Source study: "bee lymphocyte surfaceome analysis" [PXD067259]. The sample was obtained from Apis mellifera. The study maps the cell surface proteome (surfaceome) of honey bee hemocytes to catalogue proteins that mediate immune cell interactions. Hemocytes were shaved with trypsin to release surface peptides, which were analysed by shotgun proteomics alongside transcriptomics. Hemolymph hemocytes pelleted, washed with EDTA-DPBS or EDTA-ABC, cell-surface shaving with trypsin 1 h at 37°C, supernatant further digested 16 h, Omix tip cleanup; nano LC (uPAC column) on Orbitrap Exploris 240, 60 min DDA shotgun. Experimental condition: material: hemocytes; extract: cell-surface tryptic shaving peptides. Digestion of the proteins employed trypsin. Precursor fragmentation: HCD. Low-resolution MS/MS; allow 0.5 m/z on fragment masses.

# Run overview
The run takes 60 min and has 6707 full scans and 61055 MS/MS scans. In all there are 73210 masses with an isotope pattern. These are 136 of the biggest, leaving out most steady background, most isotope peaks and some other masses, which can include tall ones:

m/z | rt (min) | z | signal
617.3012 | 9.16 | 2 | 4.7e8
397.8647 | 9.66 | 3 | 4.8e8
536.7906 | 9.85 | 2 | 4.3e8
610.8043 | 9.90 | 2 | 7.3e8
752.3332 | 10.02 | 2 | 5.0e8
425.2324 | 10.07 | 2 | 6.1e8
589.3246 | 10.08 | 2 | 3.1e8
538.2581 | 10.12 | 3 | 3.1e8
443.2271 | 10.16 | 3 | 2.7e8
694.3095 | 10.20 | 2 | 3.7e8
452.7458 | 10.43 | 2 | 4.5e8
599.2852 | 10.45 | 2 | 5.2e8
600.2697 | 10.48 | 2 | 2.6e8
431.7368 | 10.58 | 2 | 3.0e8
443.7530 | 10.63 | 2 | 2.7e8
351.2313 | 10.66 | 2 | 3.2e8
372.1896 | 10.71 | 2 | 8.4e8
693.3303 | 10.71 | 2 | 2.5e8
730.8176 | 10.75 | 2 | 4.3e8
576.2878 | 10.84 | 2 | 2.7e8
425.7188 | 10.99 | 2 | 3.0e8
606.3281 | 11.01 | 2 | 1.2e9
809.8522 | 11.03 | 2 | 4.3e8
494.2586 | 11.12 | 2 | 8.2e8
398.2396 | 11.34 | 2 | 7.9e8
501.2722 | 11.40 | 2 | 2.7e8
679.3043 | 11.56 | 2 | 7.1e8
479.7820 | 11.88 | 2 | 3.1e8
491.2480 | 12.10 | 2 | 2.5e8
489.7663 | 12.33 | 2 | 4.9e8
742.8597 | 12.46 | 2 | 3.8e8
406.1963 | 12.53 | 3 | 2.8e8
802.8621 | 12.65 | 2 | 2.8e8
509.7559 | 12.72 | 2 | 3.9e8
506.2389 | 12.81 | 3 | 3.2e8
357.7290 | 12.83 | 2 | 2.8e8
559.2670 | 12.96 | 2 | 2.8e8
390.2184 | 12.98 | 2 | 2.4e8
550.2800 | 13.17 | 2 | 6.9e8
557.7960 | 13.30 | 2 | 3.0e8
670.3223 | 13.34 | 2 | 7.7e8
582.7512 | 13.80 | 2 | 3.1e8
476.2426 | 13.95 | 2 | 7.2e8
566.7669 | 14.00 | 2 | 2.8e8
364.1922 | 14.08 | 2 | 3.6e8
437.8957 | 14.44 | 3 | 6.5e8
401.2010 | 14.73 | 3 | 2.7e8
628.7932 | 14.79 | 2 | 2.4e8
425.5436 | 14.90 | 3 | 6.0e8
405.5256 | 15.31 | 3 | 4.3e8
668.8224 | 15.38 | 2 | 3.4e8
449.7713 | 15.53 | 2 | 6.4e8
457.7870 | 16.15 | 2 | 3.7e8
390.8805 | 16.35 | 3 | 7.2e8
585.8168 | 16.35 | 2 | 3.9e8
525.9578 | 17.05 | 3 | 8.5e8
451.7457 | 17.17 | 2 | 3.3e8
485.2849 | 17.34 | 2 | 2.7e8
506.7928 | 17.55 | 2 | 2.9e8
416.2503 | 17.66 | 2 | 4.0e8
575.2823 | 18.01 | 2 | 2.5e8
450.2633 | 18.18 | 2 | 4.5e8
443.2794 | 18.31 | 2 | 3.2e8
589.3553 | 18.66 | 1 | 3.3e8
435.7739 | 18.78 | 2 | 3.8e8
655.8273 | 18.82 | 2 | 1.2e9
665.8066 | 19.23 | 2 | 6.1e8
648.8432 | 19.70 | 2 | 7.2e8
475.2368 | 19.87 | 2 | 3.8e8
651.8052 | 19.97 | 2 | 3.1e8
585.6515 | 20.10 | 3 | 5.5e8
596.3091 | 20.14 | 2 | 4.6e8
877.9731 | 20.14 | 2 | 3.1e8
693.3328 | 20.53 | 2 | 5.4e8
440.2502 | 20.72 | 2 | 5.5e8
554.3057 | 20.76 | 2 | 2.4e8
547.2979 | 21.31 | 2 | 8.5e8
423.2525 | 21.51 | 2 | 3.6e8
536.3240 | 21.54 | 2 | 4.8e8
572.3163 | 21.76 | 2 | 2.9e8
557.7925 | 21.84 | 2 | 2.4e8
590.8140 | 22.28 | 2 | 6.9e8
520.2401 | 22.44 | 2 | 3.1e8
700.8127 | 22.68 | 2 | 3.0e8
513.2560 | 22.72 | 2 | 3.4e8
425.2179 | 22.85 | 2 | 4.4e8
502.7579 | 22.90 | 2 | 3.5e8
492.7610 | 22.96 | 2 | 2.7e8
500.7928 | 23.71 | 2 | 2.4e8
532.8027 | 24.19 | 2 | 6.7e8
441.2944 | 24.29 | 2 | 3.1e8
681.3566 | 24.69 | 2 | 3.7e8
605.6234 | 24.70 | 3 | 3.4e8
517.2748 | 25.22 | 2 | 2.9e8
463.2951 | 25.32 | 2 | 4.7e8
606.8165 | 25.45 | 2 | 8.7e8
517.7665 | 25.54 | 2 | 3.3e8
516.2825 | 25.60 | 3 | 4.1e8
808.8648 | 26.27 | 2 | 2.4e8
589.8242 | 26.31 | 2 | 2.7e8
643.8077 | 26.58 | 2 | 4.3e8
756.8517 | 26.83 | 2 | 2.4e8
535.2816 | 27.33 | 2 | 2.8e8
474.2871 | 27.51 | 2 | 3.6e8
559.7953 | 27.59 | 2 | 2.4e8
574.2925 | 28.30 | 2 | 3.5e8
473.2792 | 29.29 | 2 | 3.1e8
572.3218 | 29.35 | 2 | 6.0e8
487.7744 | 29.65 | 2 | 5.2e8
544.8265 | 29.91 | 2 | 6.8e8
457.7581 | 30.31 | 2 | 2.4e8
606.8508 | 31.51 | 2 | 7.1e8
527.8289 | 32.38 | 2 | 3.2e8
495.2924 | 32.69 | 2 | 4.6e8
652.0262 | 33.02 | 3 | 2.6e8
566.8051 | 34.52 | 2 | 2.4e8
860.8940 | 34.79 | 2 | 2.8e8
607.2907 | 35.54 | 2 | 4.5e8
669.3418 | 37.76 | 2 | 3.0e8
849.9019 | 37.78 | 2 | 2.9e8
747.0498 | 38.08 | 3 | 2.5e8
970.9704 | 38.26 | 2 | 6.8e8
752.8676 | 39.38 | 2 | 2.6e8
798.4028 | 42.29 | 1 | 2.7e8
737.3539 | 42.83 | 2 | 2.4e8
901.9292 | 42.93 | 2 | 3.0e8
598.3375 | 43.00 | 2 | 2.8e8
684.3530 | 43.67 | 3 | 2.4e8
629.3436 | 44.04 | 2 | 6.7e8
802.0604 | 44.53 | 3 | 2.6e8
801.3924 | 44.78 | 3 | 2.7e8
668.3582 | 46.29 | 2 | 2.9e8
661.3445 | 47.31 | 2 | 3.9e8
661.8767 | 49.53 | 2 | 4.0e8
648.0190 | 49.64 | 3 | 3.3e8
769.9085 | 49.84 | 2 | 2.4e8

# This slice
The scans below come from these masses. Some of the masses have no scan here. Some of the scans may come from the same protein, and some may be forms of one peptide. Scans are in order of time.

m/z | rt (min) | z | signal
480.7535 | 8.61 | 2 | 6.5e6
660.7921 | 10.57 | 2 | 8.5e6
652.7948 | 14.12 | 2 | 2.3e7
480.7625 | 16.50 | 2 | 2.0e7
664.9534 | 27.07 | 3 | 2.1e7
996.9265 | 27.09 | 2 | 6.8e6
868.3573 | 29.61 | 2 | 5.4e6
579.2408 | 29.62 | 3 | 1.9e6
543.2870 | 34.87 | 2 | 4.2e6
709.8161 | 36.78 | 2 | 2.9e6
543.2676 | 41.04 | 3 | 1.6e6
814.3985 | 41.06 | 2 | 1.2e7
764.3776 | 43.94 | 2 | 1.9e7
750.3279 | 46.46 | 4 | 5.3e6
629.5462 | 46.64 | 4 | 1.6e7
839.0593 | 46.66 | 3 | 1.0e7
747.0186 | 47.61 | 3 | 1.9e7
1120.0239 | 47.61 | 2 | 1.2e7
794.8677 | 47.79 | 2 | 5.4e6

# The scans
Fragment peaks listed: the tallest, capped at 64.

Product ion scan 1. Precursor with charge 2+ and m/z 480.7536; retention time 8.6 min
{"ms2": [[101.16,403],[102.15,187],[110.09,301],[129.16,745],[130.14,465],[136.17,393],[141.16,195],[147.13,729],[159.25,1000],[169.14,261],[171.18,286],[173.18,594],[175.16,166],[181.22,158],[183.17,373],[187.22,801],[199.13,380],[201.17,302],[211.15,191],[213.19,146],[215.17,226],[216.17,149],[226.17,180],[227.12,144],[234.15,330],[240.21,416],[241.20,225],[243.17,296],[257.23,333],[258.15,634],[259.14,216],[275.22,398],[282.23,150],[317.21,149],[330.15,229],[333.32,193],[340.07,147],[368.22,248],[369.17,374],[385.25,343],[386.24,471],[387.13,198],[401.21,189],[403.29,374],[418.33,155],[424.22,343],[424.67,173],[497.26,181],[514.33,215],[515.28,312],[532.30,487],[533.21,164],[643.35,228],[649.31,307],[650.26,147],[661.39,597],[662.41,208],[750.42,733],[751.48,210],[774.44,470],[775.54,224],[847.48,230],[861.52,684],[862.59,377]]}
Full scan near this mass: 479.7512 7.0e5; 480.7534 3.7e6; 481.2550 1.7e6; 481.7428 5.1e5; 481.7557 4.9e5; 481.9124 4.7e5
Ranked matches:
#1 VSLEEQQK, probability 0.99
Protein: Protein ERGIC-53 (550798, A0A7M7LRS3)
Assignments:
- y1, 147.13
- y2, 275.22
- y3, 403.29
- y4, 532.30
- y5, 661.39
- y6, 774.44
- y7, 861.52
- b2, 187.22
- y1-H2O, 129.16
- y2-H2O, 257.23
- y3-H2O, 385.25
- y4-H2O, 514.33
- y5-H2O, 643.35
- b2-H2O, 169.14
- b3-H2O, 282.23
- a2, 159.25
- y4 iso1, 533.21
- y5 iso1, 662.41
- y6 iso1, 775.54
- y7 iso1, 862.59

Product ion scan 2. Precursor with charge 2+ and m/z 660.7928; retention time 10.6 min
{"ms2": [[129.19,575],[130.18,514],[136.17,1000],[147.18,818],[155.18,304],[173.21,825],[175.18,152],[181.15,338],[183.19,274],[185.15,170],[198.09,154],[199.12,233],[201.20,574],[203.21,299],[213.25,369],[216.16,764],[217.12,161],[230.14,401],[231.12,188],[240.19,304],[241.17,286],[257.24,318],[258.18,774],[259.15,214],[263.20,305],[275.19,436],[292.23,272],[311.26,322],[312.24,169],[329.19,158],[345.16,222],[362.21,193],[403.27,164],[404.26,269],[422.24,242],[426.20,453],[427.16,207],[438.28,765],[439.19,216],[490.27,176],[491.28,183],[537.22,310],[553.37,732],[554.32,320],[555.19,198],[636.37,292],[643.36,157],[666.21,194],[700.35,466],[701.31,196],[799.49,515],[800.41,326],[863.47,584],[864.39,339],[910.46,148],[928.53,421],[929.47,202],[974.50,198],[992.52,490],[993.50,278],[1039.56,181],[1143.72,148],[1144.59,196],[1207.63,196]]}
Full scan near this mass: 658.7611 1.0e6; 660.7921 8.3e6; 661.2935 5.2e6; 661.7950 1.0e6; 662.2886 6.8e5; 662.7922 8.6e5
Ranked matches:
#1 LSQEYM[Oxidation]DYQK, probability 0.99
Protein: Protein ERGIC-53 (550798, A0A7M7LRS3)
Assignments:
- y1, 147.18
- y2, 275.19
- y3, 438.28
- y4, 553.37
- y5, 700.35
- y6, 863.47
- y7, 992.52
- y9, 1207.63
- b2, 201.20
- b3, 329.19
- y1-H2O, 129.19
- y2-H2O, 257.24
- y7-H2O, 974.50
- b2-H2O, 183.19
- b3-H2O, 311.26
- a2, 173.21
- imm(Y), 136.17
- y3 iso1, 439.19
- y4 iso1, 554.32
- y5 iso1, 701.31
- y6 iso1, 864.39
- y7 iso1, 993.50

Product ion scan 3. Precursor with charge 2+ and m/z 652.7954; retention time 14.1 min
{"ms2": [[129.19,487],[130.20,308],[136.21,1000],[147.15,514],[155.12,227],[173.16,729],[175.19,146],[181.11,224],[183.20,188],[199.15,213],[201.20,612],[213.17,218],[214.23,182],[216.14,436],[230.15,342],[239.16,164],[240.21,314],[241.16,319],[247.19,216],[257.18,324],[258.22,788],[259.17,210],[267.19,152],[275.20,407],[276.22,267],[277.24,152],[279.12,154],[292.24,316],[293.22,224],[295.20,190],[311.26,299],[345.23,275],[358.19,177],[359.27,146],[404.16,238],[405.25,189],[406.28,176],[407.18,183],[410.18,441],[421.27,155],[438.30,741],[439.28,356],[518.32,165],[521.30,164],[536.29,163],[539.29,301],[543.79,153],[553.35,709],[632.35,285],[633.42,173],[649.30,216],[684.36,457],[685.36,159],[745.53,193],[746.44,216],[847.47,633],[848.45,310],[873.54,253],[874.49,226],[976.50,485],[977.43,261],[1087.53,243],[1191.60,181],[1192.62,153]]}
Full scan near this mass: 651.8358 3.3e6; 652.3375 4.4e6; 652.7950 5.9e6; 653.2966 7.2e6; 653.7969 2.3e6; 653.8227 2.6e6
Relative to scan 2, the neutral mass is about 15.99 Da lighter. Recurring here: scan 2's b2, y1, y2, y3 and y4. Moved by the same mass: scan 2's y5 to 684.36, y6 to 847.47, y7 to 976.50, y9 to 1191.60.
Ranked matches:
#1 LSQEYMDYQK, probability 0.99
Protein: Protein ERGIC-53 (550798, A0A7M7LRS3)
Assignments:
- y1, 147.15
- y2, 275.20
- y3, 438.30
- y4, 553.35
- y5, 684.36
- y6, 847.47
- y7, 976.50
- y9, 1191.60
- b2, 201.20
- y1-H2O, 129.19
- y2-H2O, 257.18
- y2-NH3, 258.22
- y3-NH3, 421.27
- y4-NH3, 536.29
- y8-NH3, 1087.53
- b2-H2O, 183.20
- b3-H2O, 311.26
- a2, 173.16
- imm(Y), 136.21
- y5 iso1, 685.36
- y6 iso1, 848.45
- y7 iso1, 977.43
- y9 iso1, 1192.62

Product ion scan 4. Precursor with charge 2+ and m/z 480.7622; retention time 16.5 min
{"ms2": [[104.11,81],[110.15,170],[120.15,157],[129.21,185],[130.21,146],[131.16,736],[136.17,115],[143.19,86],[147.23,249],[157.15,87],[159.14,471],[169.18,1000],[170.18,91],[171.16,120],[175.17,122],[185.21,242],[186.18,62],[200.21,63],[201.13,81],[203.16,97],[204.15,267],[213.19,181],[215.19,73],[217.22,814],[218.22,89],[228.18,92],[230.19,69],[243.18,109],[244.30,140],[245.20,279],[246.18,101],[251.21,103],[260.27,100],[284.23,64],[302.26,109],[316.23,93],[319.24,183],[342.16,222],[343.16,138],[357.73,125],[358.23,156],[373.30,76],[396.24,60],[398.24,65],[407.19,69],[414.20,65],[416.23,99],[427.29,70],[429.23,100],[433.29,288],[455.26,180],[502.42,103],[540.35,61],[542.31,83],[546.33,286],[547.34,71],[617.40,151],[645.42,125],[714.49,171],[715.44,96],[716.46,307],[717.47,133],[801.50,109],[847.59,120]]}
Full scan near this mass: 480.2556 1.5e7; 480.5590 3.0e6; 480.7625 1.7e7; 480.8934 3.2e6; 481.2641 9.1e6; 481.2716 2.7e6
Ranked matches:
#1 IMAVLNDGK, probability 0.99
Protein: Protein ERGIC-53 (550798, A0A7M7LRS3)
Assignments:
- y1, 147.23
- y2, 204.15
- y3, 319.24
- y4, 433.29
- y5, 546.33
- y6, 645.42
- y7, 716.46
- y8, 847.59
- b2, 245.20
- b3, 316.23
- y1-H2O, 129.21
- y4-NH3, 416.23
- b4-NH3, 398.24
- a2, 217.22
- imm(M), 104.11
- y5 iso1, 547.34
- y7 iso1, 717.47

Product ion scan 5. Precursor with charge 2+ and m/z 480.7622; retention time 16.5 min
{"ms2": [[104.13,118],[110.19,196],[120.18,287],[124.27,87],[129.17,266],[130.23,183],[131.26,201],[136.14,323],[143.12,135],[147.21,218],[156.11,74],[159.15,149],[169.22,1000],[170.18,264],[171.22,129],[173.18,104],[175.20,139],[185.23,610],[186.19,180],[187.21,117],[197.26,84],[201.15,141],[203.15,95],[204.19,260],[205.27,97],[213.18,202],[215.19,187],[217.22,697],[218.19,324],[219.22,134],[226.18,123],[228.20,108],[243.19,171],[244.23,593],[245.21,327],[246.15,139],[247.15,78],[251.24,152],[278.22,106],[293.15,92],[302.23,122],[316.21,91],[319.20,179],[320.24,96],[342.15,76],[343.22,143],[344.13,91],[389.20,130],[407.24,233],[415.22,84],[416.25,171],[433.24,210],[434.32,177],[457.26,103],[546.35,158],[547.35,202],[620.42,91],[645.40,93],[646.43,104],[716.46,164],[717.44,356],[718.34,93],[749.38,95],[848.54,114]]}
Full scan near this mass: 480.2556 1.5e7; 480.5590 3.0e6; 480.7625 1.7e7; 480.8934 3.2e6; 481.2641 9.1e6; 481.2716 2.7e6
The same precursor as scan 4 and at about the same time. The peaks in common include that scan's b3, y1, y2, y3, y4, y5, y6 and y7.
Ranked matches:
#1 IMAVLNDGK, probability 0.99
Protein: Protein ERGIC-53 (550798, A0A7M7LRS3)
Assignments:
- y1, 147.21
- y2, 204.19
- y3, 319.20
- y4, 433.24
- y5, 546.35
- y6, 645.40
- y7, 716.46
- b3, 316.21
- y1-H2O, 129.17
- y3-NH3, 302.23
- y4-NH3, 416.25
- a2, 217.22
- b4 or y4-H2O, 415.22
- imm(M), 104.13

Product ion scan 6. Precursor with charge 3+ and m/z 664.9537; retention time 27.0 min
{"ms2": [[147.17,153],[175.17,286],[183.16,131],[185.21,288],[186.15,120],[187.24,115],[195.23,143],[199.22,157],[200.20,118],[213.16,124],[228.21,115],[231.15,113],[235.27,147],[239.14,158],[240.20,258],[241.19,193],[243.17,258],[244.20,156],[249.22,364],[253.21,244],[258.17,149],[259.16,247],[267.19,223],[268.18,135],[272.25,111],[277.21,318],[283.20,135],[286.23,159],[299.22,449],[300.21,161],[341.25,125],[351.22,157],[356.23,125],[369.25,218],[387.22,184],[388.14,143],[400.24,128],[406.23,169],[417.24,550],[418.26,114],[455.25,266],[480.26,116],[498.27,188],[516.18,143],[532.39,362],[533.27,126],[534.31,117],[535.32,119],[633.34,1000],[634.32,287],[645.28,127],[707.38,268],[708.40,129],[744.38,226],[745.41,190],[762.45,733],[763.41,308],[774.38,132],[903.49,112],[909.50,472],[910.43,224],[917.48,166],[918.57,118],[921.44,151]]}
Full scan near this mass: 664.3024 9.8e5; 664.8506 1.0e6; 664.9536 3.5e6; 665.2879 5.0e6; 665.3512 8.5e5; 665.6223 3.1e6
Ranked matches:
#1 EKEEFEEYFETDNQR, probability 0.99
Protein: Protein ERGIC-53 (550798, A0A7M7LRS3)
Assignments:
- y1, 175.17
- y3, 417.24
- y4, 532.39
- y5, 633.34
- y6, 762.45
- y7, 909.50
- y7²⁺, 455.25
- b2, 258.17
- b3, 387.22
- b7, 921.44
- y2-NH3, 286.23
- y3-NH3, 400.24
- y6-H2O, 744.38
- b2-H2O, 240.20
- b3-H2O, 369.25
- b4-H2O, 498.27
- b6-H2O, 774.38
- y3 iso1, 418.26
- y4 iso1, 533.27
- y5 iso1, 634.32
- y6 iso1, 763.41
- y7 iso1, 910.43

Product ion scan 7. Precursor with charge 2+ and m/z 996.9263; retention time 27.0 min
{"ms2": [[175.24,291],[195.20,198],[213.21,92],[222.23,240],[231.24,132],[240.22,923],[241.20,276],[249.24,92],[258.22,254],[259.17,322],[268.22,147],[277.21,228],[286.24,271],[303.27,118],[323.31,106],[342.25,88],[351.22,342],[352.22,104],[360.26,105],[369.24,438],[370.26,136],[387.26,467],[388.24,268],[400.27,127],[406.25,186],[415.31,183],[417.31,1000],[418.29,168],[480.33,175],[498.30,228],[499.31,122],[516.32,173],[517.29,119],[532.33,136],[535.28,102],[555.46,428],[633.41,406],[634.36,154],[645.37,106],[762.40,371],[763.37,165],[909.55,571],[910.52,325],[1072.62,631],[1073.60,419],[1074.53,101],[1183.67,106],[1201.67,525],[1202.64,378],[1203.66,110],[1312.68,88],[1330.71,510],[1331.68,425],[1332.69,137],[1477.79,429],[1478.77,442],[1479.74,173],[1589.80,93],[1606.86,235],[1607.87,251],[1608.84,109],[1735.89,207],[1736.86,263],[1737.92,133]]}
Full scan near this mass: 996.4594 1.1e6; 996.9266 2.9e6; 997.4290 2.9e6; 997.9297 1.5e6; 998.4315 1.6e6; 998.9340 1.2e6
The same neutral mass as scan 6, in a different charge state and at about the same time. Recurring here: scan 6's b2, b3, y1, y3, y4, y5, y6 and y7.
Ranked matches:
#1 EKEEFEEYFETDNQR, probability 0.99
Protein: Protein ERGIC-53 (550798, A0A7M7LRS3)
Assignments:
- y1, 175.24
- y2, 303.27
- y3, 417.31
- y4, 532.33
- y5, 633.41
- y6, 762.40
- y7, 909.55
- y8, 1072.62
- y9, 1201.67
- y10, 1330.71
- y11, 1477.79
- y12, 1606.86
- y13, 1735.89
- b2, 258.22
- b3, 387.26
- b4, 516.32
- y2-NH3, 286.24
- y3-NH3, 400.27
- y9-H2O, 1183.67
- y10-H2O, 1312.68
- y12-NH3, 1589.80
- b2-H2O, 240.22
- b3-H2O, 369.24
- b4-H2O, 498.30
- b5-H2O, 645.37
- y3 iso1, 418.29
- y5 iso1, 634.36
- y6 iso1, 763.37
- y7 iso1, 910.52
- y8 iso1, 1073.60
- y9 iso1, 1202.64
- y10 iso1, 1331.68
- y11 iso1, 1478.77
- y12 iso1, 1607.87
- y13 iso1, 1736.86

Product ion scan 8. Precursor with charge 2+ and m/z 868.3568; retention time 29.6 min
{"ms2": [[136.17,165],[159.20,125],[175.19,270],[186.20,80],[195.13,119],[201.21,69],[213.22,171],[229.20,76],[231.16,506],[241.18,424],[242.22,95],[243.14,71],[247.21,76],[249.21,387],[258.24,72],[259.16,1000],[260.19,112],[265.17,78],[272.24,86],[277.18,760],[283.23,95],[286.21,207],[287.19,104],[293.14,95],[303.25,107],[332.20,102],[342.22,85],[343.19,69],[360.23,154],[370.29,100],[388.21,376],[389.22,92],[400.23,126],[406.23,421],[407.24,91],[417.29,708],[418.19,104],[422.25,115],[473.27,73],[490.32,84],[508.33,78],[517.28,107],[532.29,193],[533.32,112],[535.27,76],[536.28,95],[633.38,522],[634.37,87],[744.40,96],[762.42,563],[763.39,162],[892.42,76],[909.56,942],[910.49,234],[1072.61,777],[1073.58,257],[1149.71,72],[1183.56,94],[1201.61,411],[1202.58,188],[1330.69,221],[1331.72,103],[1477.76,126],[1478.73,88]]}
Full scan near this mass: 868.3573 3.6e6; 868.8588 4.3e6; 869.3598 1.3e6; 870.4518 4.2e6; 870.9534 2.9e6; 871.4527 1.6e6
Compared with scan 7, this peptide measures about 257.14 Da lighter. Shared peaks include that scan's y4, y5, y6, y7, y8, y9, y10 and y11. Shifted by that mass: that scan's b4 to 259.16 (b2 here).
Ranked matches:
#1 EEFEEYFETDNQR, probability 0.99
Protein: Protein ERGIC-53 (550798, A0A7M7LRS3)
Assignments:
- y1, 175.19
- y2, 303.25
- y3, 417.29
- y4, 532.29
- y5, 633.38
- y6, 762.42
- y7, 909.56
- y8, 1072.61
- y9, 1201.61
- y10, 1330.69
- y11, 1477.76
- b2, 259.16
- b3, 406.23
- b4, 535.27
- y2-NH3, 286.21
- y3-NH3, 400.23
- y6-H2O, 744.40
- y7-NH3, 892.42
- y9-H2O, 1183.56
- b2-H2O, 241.18
- b3-H2O, 388.21
- b4-H2O, 517.28
- a2, 231.16
- imm(Y), 136.17
- b3-H2O iso1, 389.22
- b3 iso1, 407.24
- y3 iso1, 418.19
- y5 iso1, 634.37
- y6 iso1, 763.39
- y7 iso1, 910.49
- y8 iso1, 1073.58
- y9 iso1, 1202.58
- y10 iso1, 1331.72
- y11 iso1, 1478.73

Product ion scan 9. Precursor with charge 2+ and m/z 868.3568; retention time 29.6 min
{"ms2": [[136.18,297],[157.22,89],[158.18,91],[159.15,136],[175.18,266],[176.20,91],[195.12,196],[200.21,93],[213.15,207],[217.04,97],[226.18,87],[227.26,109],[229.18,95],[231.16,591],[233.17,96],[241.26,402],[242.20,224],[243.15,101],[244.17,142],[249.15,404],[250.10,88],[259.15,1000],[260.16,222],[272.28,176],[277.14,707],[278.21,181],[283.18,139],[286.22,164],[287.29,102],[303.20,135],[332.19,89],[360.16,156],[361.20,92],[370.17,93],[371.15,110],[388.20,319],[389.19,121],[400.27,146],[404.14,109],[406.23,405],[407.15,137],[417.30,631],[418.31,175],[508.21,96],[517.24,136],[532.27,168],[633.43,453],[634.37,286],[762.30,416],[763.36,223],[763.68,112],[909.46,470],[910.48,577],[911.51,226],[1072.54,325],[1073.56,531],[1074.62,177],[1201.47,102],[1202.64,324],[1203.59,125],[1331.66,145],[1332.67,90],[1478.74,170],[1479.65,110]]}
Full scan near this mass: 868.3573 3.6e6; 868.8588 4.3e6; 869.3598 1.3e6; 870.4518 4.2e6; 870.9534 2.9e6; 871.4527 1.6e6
Same precursor as scan 8 and at about the same time. The peaks in common include that scan's y2, y3, y4, y5, y6, y7, y8 and y9.
Ranked matches:
#1 EEFEEYFETDNQR, probability 0.99
Protein: Protein ERGIC-53 (550798, A0A7M7LRS3)
Assignments:
- y1, 175.18
- y2, 303.20
- y3, 417.30
- y4, 532.27
- y5, 633.43
- y6, 762.30
- y7, 909.46
- y8, 1072.54
- y9, 1201.47
- b2, 259.15
- b3, 406.23
- y1-H2O, 157.22
- y1-NH3, 158.18
- y2-NH3, 286.22
- y3-NH3, 400.27
- b2-H2O, 241.26
- b3-H2O, 388.20
- b4-H2O, 517.24
- a2, 231.16
- imm(Y), 136.18
- b3 iso1, 407.15
- y3 iso1, 418.31
- y6 iso1, 763.36

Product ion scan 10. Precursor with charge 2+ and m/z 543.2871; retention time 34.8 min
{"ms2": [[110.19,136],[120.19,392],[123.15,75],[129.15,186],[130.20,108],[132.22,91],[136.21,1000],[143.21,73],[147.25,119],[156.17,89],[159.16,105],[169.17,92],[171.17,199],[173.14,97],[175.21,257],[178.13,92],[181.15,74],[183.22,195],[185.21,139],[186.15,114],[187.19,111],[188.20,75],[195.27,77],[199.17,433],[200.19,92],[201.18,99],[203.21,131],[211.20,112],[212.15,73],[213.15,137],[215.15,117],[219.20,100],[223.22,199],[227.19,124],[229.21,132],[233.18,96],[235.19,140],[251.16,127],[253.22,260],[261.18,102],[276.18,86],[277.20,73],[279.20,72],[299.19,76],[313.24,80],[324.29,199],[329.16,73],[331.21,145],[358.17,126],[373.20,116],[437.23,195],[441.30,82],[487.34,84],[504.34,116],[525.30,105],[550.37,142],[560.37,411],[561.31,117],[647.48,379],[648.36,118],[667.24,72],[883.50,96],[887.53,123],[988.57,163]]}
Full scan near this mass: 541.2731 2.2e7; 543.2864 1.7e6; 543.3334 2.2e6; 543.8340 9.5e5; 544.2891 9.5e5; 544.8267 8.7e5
Ranked matches:
#1 YSFKPPYLA, probability 0.30
Protein: Protein ERGIC-53 (550798, A0A7M7LRS3), if the peptide is right
Assignments:
- y2, 203.21
- y5, 560.37
- b2, 251.16
- b7, 883.50
- y2-H2O, 185.21
- b2-H2O, 233.18
- a2, 223.22
- imm(F), 120.19
- y5 iso1, 561.31

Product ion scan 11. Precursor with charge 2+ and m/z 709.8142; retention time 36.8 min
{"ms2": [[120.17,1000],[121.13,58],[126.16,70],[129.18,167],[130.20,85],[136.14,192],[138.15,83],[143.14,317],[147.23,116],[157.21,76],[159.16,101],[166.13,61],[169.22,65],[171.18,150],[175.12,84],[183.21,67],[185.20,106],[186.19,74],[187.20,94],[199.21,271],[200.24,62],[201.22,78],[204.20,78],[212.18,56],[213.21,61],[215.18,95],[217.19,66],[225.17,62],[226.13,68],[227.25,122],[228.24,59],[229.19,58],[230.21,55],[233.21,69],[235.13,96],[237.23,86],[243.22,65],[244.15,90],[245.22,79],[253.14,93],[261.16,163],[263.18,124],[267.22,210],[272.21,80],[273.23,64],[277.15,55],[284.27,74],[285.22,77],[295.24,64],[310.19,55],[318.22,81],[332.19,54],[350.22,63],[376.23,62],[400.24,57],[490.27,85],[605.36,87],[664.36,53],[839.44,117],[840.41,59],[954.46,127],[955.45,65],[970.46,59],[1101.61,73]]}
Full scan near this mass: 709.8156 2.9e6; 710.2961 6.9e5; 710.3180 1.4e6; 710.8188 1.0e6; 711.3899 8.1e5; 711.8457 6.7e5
Ranked matches:
#1 GIFFDSFDNDNK, probability 0.99
Protein: Protein ERGIC-53 (550798, A0A7M7LRS3)
Assignments:
- y1, 147.23
- y2, 261.16
- y3, 376.23
- y4, 490.27
- y5, 605.36
- y7, 839.44
- y8, 954.46
- y9, 1101.61
- b2, 171.18
- b3, 318.22
- y1-H2O, 129.18
- y2-H2O, 243.22
- y2-NH3, 244.15
- a2, 143.14
- imm(F), 120.17
- y7 iso1, 840.41
- y8 iso1, 955.45

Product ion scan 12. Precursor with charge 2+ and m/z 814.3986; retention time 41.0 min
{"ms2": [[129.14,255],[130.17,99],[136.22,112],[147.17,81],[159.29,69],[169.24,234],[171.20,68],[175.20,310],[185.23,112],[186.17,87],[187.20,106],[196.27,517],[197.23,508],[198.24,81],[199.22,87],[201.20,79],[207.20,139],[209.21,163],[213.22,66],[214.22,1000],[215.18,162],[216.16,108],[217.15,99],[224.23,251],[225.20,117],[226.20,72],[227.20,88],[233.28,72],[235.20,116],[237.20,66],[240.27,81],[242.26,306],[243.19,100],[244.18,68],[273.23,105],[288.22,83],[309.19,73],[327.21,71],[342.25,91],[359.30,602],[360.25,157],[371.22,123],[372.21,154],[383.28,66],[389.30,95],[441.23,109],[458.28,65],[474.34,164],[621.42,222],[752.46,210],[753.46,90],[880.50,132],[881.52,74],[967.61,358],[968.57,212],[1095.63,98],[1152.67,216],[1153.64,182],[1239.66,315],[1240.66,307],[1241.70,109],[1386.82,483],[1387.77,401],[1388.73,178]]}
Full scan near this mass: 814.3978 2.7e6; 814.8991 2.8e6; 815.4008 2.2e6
Ranked matches:
#1 QIFSGQSQMFDALR, probability 0.99
Protein: Protein ERGIC-53 (550798, A0A7M7LRS3)
Assignments:
- y1, 175.20
- y2, 288.22
- y3, 359.30
- y4, 474.34
- y5, 621.42
- y6, 752.46
- y7, 880.50
- y8, 967.61
- y9, 1095.63
- y10, 1152.67
- y11, 1239.66
- y12, 1386.82
- b2, 242.26
- b3, 389.30
- y3-NH3, 342.25
- b2-H2O, 224.23
- b3-H2O, 371.22
- b3-NH3, 372.21
- b4-H2O, 458.28
- a2, 214.22
- y3 iso1, 360.25
- y6 iso1, 753.46
- y7 iso1, 881.52
- y8 iso1, 968.57
- y10 iso1, 1153.64
- y11 iso1, 1240.66
- y12 iso1, 1387.77

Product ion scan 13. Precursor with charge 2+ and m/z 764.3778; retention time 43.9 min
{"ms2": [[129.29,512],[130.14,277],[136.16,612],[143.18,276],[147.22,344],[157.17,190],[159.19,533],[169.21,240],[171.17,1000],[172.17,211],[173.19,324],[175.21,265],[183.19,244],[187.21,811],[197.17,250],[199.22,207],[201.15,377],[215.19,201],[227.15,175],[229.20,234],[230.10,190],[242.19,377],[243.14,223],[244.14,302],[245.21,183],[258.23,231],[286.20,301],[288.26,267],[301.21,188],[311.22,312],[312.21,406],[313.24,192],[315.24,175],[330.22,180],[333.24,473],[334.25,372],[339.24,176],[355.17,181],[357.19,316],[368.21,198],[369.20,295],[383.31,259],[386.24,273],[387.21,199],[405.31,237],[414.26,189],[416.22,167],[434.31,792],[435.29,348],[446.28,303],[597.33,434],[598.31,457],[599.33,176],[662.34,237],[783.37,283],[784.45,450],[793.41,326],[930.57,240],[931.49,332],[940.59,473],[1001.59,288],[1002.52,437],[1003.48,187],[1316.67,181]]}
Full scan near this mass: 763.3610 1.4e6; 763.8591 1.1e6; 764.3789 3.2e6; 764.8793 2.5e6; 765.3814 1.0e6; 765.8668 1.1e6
Ranked matches:
#1 IGADGLAFWYTGEK, probability 0.99
Protein: Protein ERGIC-53 (550798, A0A7M7LRS3)
Assignments:
- y1, 147.22
- y3, 333.24
- y4, 434.31
- y5, 597.33
- y6, 783.37
- y7, 930.57
- y8, 1001.59
- b2, 171.17
- b3, 242.19
- b4, 357.19
- b5, 414.26
- b7, 598.31
- b9, 931.49
- y2-H2O, 258.23
- y3-H2O, 315.24
- y4-H2O, 416.22
- b4-H2O, 339.24
- a2, 143.18
- a5, 386.24
- imm(Y), 136.16
- imm(W), 159.19
- b7 iso1, 599.33

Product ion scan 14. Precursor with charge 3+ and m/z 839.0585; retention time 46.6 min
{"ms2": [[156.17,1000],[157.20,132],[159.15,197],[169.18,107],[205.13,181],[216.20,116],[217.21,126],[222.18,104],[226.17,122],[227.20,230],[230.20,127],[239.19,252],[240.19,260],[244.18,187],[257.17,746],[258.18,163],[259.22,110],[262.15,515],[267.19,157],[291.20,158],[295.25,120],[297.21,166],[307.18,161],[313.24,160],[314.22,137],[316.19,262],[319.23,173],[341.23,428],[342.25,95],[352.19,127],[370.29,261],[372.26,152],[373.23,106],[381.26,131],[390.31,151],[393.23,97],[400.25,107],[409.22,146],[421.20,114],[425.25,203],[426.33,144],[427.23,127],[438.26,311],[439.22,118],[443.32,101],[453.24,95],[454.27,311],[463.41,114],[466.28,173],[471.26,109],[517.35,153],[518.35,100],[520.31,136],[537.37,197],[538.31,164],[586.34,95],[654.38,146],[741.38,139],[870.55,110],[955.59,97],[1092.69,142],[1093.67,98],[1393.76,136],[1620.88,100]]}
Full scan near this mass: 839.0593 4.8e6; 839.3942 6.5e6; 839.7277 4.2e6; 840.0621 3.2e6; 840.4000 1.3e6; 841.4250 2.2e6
Ranked matches:
#1 GGFFGVSAATGGLADDHDVSHFLTH, probability 0.99
Protein: Protein ERGIC-53 (550798, A0A7M7LRS3)
Assignments:
- y1, 156.17
- y2, 257.17
- y3, 370.29
- y4, 517.35
- y5, 654.38
- y6, 741.38
- y8, 955.59
- y9, 1092.69
- y12, 1393.76
- y15, 1620.88
- b3, 262.15
- b4, 409.22
- b5, 466.28
- y2-H2O, 239.19
- y3-H2O, 352.19
- b3-H2O, 244.18
- a4, 381.26
- a5, 438.26
- a6, 537.37
- y9 iso1, 1093.67

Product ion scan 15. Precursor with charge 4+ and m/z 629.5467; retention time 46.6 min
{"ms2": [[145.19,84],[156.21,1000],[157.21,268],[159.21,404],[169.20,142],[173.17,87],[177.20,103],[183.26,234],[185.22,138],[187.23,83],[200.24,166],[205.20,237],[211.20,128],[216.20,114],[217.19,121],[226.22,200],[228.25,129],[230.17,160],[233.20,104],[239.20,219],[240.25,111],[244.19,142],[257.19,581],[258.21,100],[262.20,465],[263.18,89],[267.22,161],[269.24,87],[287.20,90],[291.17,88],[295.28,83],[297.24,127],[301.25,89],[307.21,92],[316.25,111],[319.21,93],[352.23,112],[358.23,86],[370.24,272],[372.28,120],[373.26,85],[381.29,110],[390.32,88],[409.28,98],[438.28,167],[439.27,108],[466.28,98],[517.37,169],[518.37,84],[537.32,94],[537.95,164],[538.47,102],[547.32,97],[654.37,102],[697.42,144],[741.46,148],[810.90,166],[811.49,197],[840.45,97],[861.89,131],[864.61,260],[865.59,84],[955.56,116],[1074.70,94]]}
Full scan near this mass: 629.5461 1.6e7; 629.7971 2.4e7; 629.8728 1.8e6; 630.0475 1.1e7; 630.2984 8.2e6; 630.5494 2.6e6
Same neutral mass as scan 14, at another charge and at about the same time. Recurring here: that scan's b5, y1, y2, y3, y4, y5, y6 and y8.
Ranked matches:
#1 GGFFGVSAATGGLADDHDVSHFLTH, probability 0.99
Protein: Protein ERGIC-53 (550798, A0A7M7LRS3)
Assignments:
- y1, 156.21
- y2, 257.19
- y3, 370.24
- y4, 517.37
- y5, 654.37
- y6, 741.46
- y7, 840.45
- y8, 955.56
- y12²⁺, 697.42
- y15²⁺, 810.90
- b3, 262.20
- b4, 409.28
- b5, 466.28
- y2-H2O, 239.20
- y3-H2O, 352.23
- b3-H2O, 244.19
- a4, 381.29
- a5, 438.28
- a6, 537.32

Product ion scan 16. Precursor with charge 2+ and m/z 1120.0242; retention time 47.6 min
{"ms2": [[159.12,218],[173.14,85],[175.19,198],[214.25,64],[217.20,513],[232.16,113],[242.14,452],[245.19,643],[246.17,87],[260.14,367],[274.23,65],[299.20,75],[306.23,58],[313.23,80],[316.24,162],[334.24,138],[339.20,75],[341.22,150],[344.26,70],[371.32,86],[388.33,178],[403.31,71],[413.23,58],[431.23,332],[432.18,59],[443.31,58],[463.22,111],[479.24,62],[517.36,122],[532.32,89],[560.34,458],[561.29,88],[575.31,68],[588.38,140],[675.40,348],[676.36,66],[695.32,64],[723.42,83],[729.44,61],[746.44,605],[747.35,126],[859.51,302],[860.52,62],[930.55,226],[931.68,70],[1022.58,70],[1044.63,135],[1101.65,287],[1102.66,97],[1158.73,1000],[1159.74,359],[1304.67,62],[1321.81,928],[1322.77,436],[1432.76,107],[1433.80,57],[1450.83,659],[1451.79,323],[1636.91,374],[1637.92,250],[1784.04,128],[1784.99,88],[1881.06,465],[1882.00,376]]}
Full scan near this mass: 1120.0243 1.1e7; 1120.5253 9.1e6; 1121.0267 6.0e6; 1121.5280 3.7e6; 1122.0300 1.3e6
Ranked matches:
#1 DGSVPFWEYGGNAIASAENVR, probability 0.99
Protein: Protein ERGIC-53 (550798, A0A7M7LRS3)
Assignments:
- y1, 175.19
- y2, 274.23
- y3, 388.33
- y4, 517.36
- y5, 588.38
- y6, 675.40
- y7, 746.44
- y8, 859.51
- y9, 930.55
- y10, 1044.63
- y11, 1101.65
- y12, 1158.73
- y13, 1321.81
- y14, 1450.83
- y15, 1636.91
- y16, 1784.04
- y17, 1881.06
- b2, 173.14
- b3, 260.14
- y3-NH3, 371.32
- y7-NH3, 729.44
- y13-NH3, 1304.67
- y14-H2O, 1432.76
- b3-H2O, 242.14
- b4-H2O, 341.22
- a3, 232.16
- a6, 575.31
- imm(W), 159.12
- y6 iso1, 676.36
- y7 iso1, 747.35
- y8 iso1, 860.52
- y9 iso1, 931.68
- y11 iso1, 1102.66
- y12 iso1, 1159.74
- y13 iso1, 1322.77
- y14 iso1, 1451.79
- y15 iso1, 1637.92
- y16 iso1, 1784.99
- y17 iso1, 1882.00

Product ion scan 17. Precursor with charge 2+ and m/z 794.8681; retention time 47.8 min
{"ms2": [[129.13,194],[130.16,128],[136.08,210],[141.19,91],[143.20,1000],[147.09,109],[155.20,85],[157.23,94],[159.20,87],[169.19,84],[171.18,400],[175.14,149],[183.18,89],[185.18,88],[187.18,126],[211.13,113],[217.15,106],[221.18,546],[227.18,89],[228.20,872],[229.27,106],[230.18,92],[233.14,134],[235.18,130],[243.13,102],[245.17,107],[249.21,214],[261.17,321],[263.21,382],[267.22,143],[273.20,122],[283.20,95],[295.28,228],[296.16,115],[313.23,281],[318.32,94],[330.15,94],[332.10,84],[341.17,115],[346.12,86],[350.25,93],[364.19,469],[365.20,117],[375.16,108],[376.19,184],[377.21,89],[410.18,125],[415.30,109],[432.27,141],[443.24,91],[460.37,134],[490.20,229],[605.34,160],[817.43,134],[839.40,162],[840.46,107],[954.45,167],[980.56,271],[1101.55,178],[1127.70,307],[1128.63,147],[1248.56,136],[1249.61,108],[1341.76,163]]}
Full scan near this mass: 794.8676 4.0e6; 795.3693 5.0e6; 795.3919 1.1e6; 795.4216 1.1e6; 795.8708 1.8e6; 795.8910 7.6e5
Against scan 11, this peptide measures about 170.11 Da heavier. The peaks in common include scan 11's y1, y2, y3, y4, y5, y7, y8 and y9.
Ranked matches:
#1 GLGIFFDSFDNDNK, probability 0.99
Protein: Protein ERGIC-53 (550798, A0A7M7LRS3)
Assignments:
- y1, 147.09
- y2, 261.17
- y3, 376.19
- y4, 490.20
- y5, 605.34
- y7, 839.40
- y8, 954.45
- y9, 1101.55
- y10, 1248.56
- b2, 171.18
- b3, 228.20
- b4, 341.17
- y1-H2O, 129.13
- y2-H2O, 243.13
- a2, 143.20
- a4, 313.23
- a5, 460.37
- y7 iso1, 840.46
- y10 iso1, 1249.61

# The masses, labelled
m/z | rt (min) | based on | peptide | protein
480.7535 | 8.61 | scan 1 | VSLEEQQK | Protein ERGIC-53 (A0A7M7LRS3)
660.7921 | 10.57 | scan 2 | LSQEYM[Oxidation]DYQK | Protein ERGIC-53 (A0A7M7LRS3)
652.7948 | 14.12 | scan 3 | LSQEYMDYQK | Protein ERGIC-53 (A0A7M7LRS3)
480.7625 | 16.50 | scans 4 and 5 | IMAVLNDGK | Protein ERGIC-53 (A0A7M7LRS3)
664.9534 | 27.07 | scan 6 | EKEEFEEYFETDNQR | Protein ERGIC-53 (A0A7M7LRS3)
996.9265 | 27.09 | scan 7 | EKEEFEEYFETDNQR | Protein ERGIC-53 (A0A7M7LRS3)
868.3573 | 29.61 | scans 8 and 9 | EEFEEYFETDNQR | Protein ERGIC-53 (A0A7M7LRS3)
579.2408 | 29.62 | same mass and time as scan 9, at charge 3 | EEFEEYFETDNQR | Protein ERGIC-53 (A0A7M7LRS3)
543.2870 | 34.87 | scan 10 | YSFKPPYLA (only a guess) | Protein ERGIC-53 (A0A7M7LRS3), if the peptide is right
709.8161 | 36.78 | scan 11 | GIFFDSFDNDNK | Protein ERGIC-53 (A0A7M7LRS3)
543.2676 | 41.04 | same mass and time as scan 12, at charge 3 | QIFSGQSQMFDALR | Protein ERGIC-53 (A0A7M7LRS3)
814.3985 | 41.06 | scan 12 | QIFSGQSQMFDALR | Protein ERGIC-53 (A0A7M7LRS3)
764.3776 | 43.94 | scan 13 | IGADGLAFWYTGEK | Protein ERGIC-53 (A0A7M7LRS3)
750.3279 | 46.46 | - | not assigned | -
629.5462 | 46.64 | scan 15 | GGFFGVSAATGGLADDHDVSHFLTH | Protein ERGIC-53 (A0A7M7LRS3)
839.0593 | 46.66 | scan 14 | GGFFGVSAATGGLADDHDVSHFLTH | Protein ERGIC-53 (A0A7M7LRS3)
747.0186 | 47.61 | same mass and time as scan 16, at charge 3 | DGSVPFWEYGGNAIASAENVR | Protein ERGIC-53 (A0A7M7LRS3)
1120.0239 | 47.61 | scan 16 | DGSVPFWEYGGNAIASAENVR | Protein ERGIC-53 (A0A7M7LRS3)
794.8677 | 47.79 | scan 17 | GLGIFFDSFDNDNK | Protein ERGIC-53 (A0A7M7LRS3)

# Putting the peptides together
- Scans 1, 2, 3, 4, 5, 6, 7, 8, 9, 11, 12, 13, 14, 15, 16 and 17: 11 peptides of Protein ERGIC-53 (550798, A0A7M7LRS3). These scans cover residues 46-66, 104-117, 133-146, 152-160, 228-252, 266-283, 302-316 and 320-333 of its 504 residues. Scan 10 may belong here too.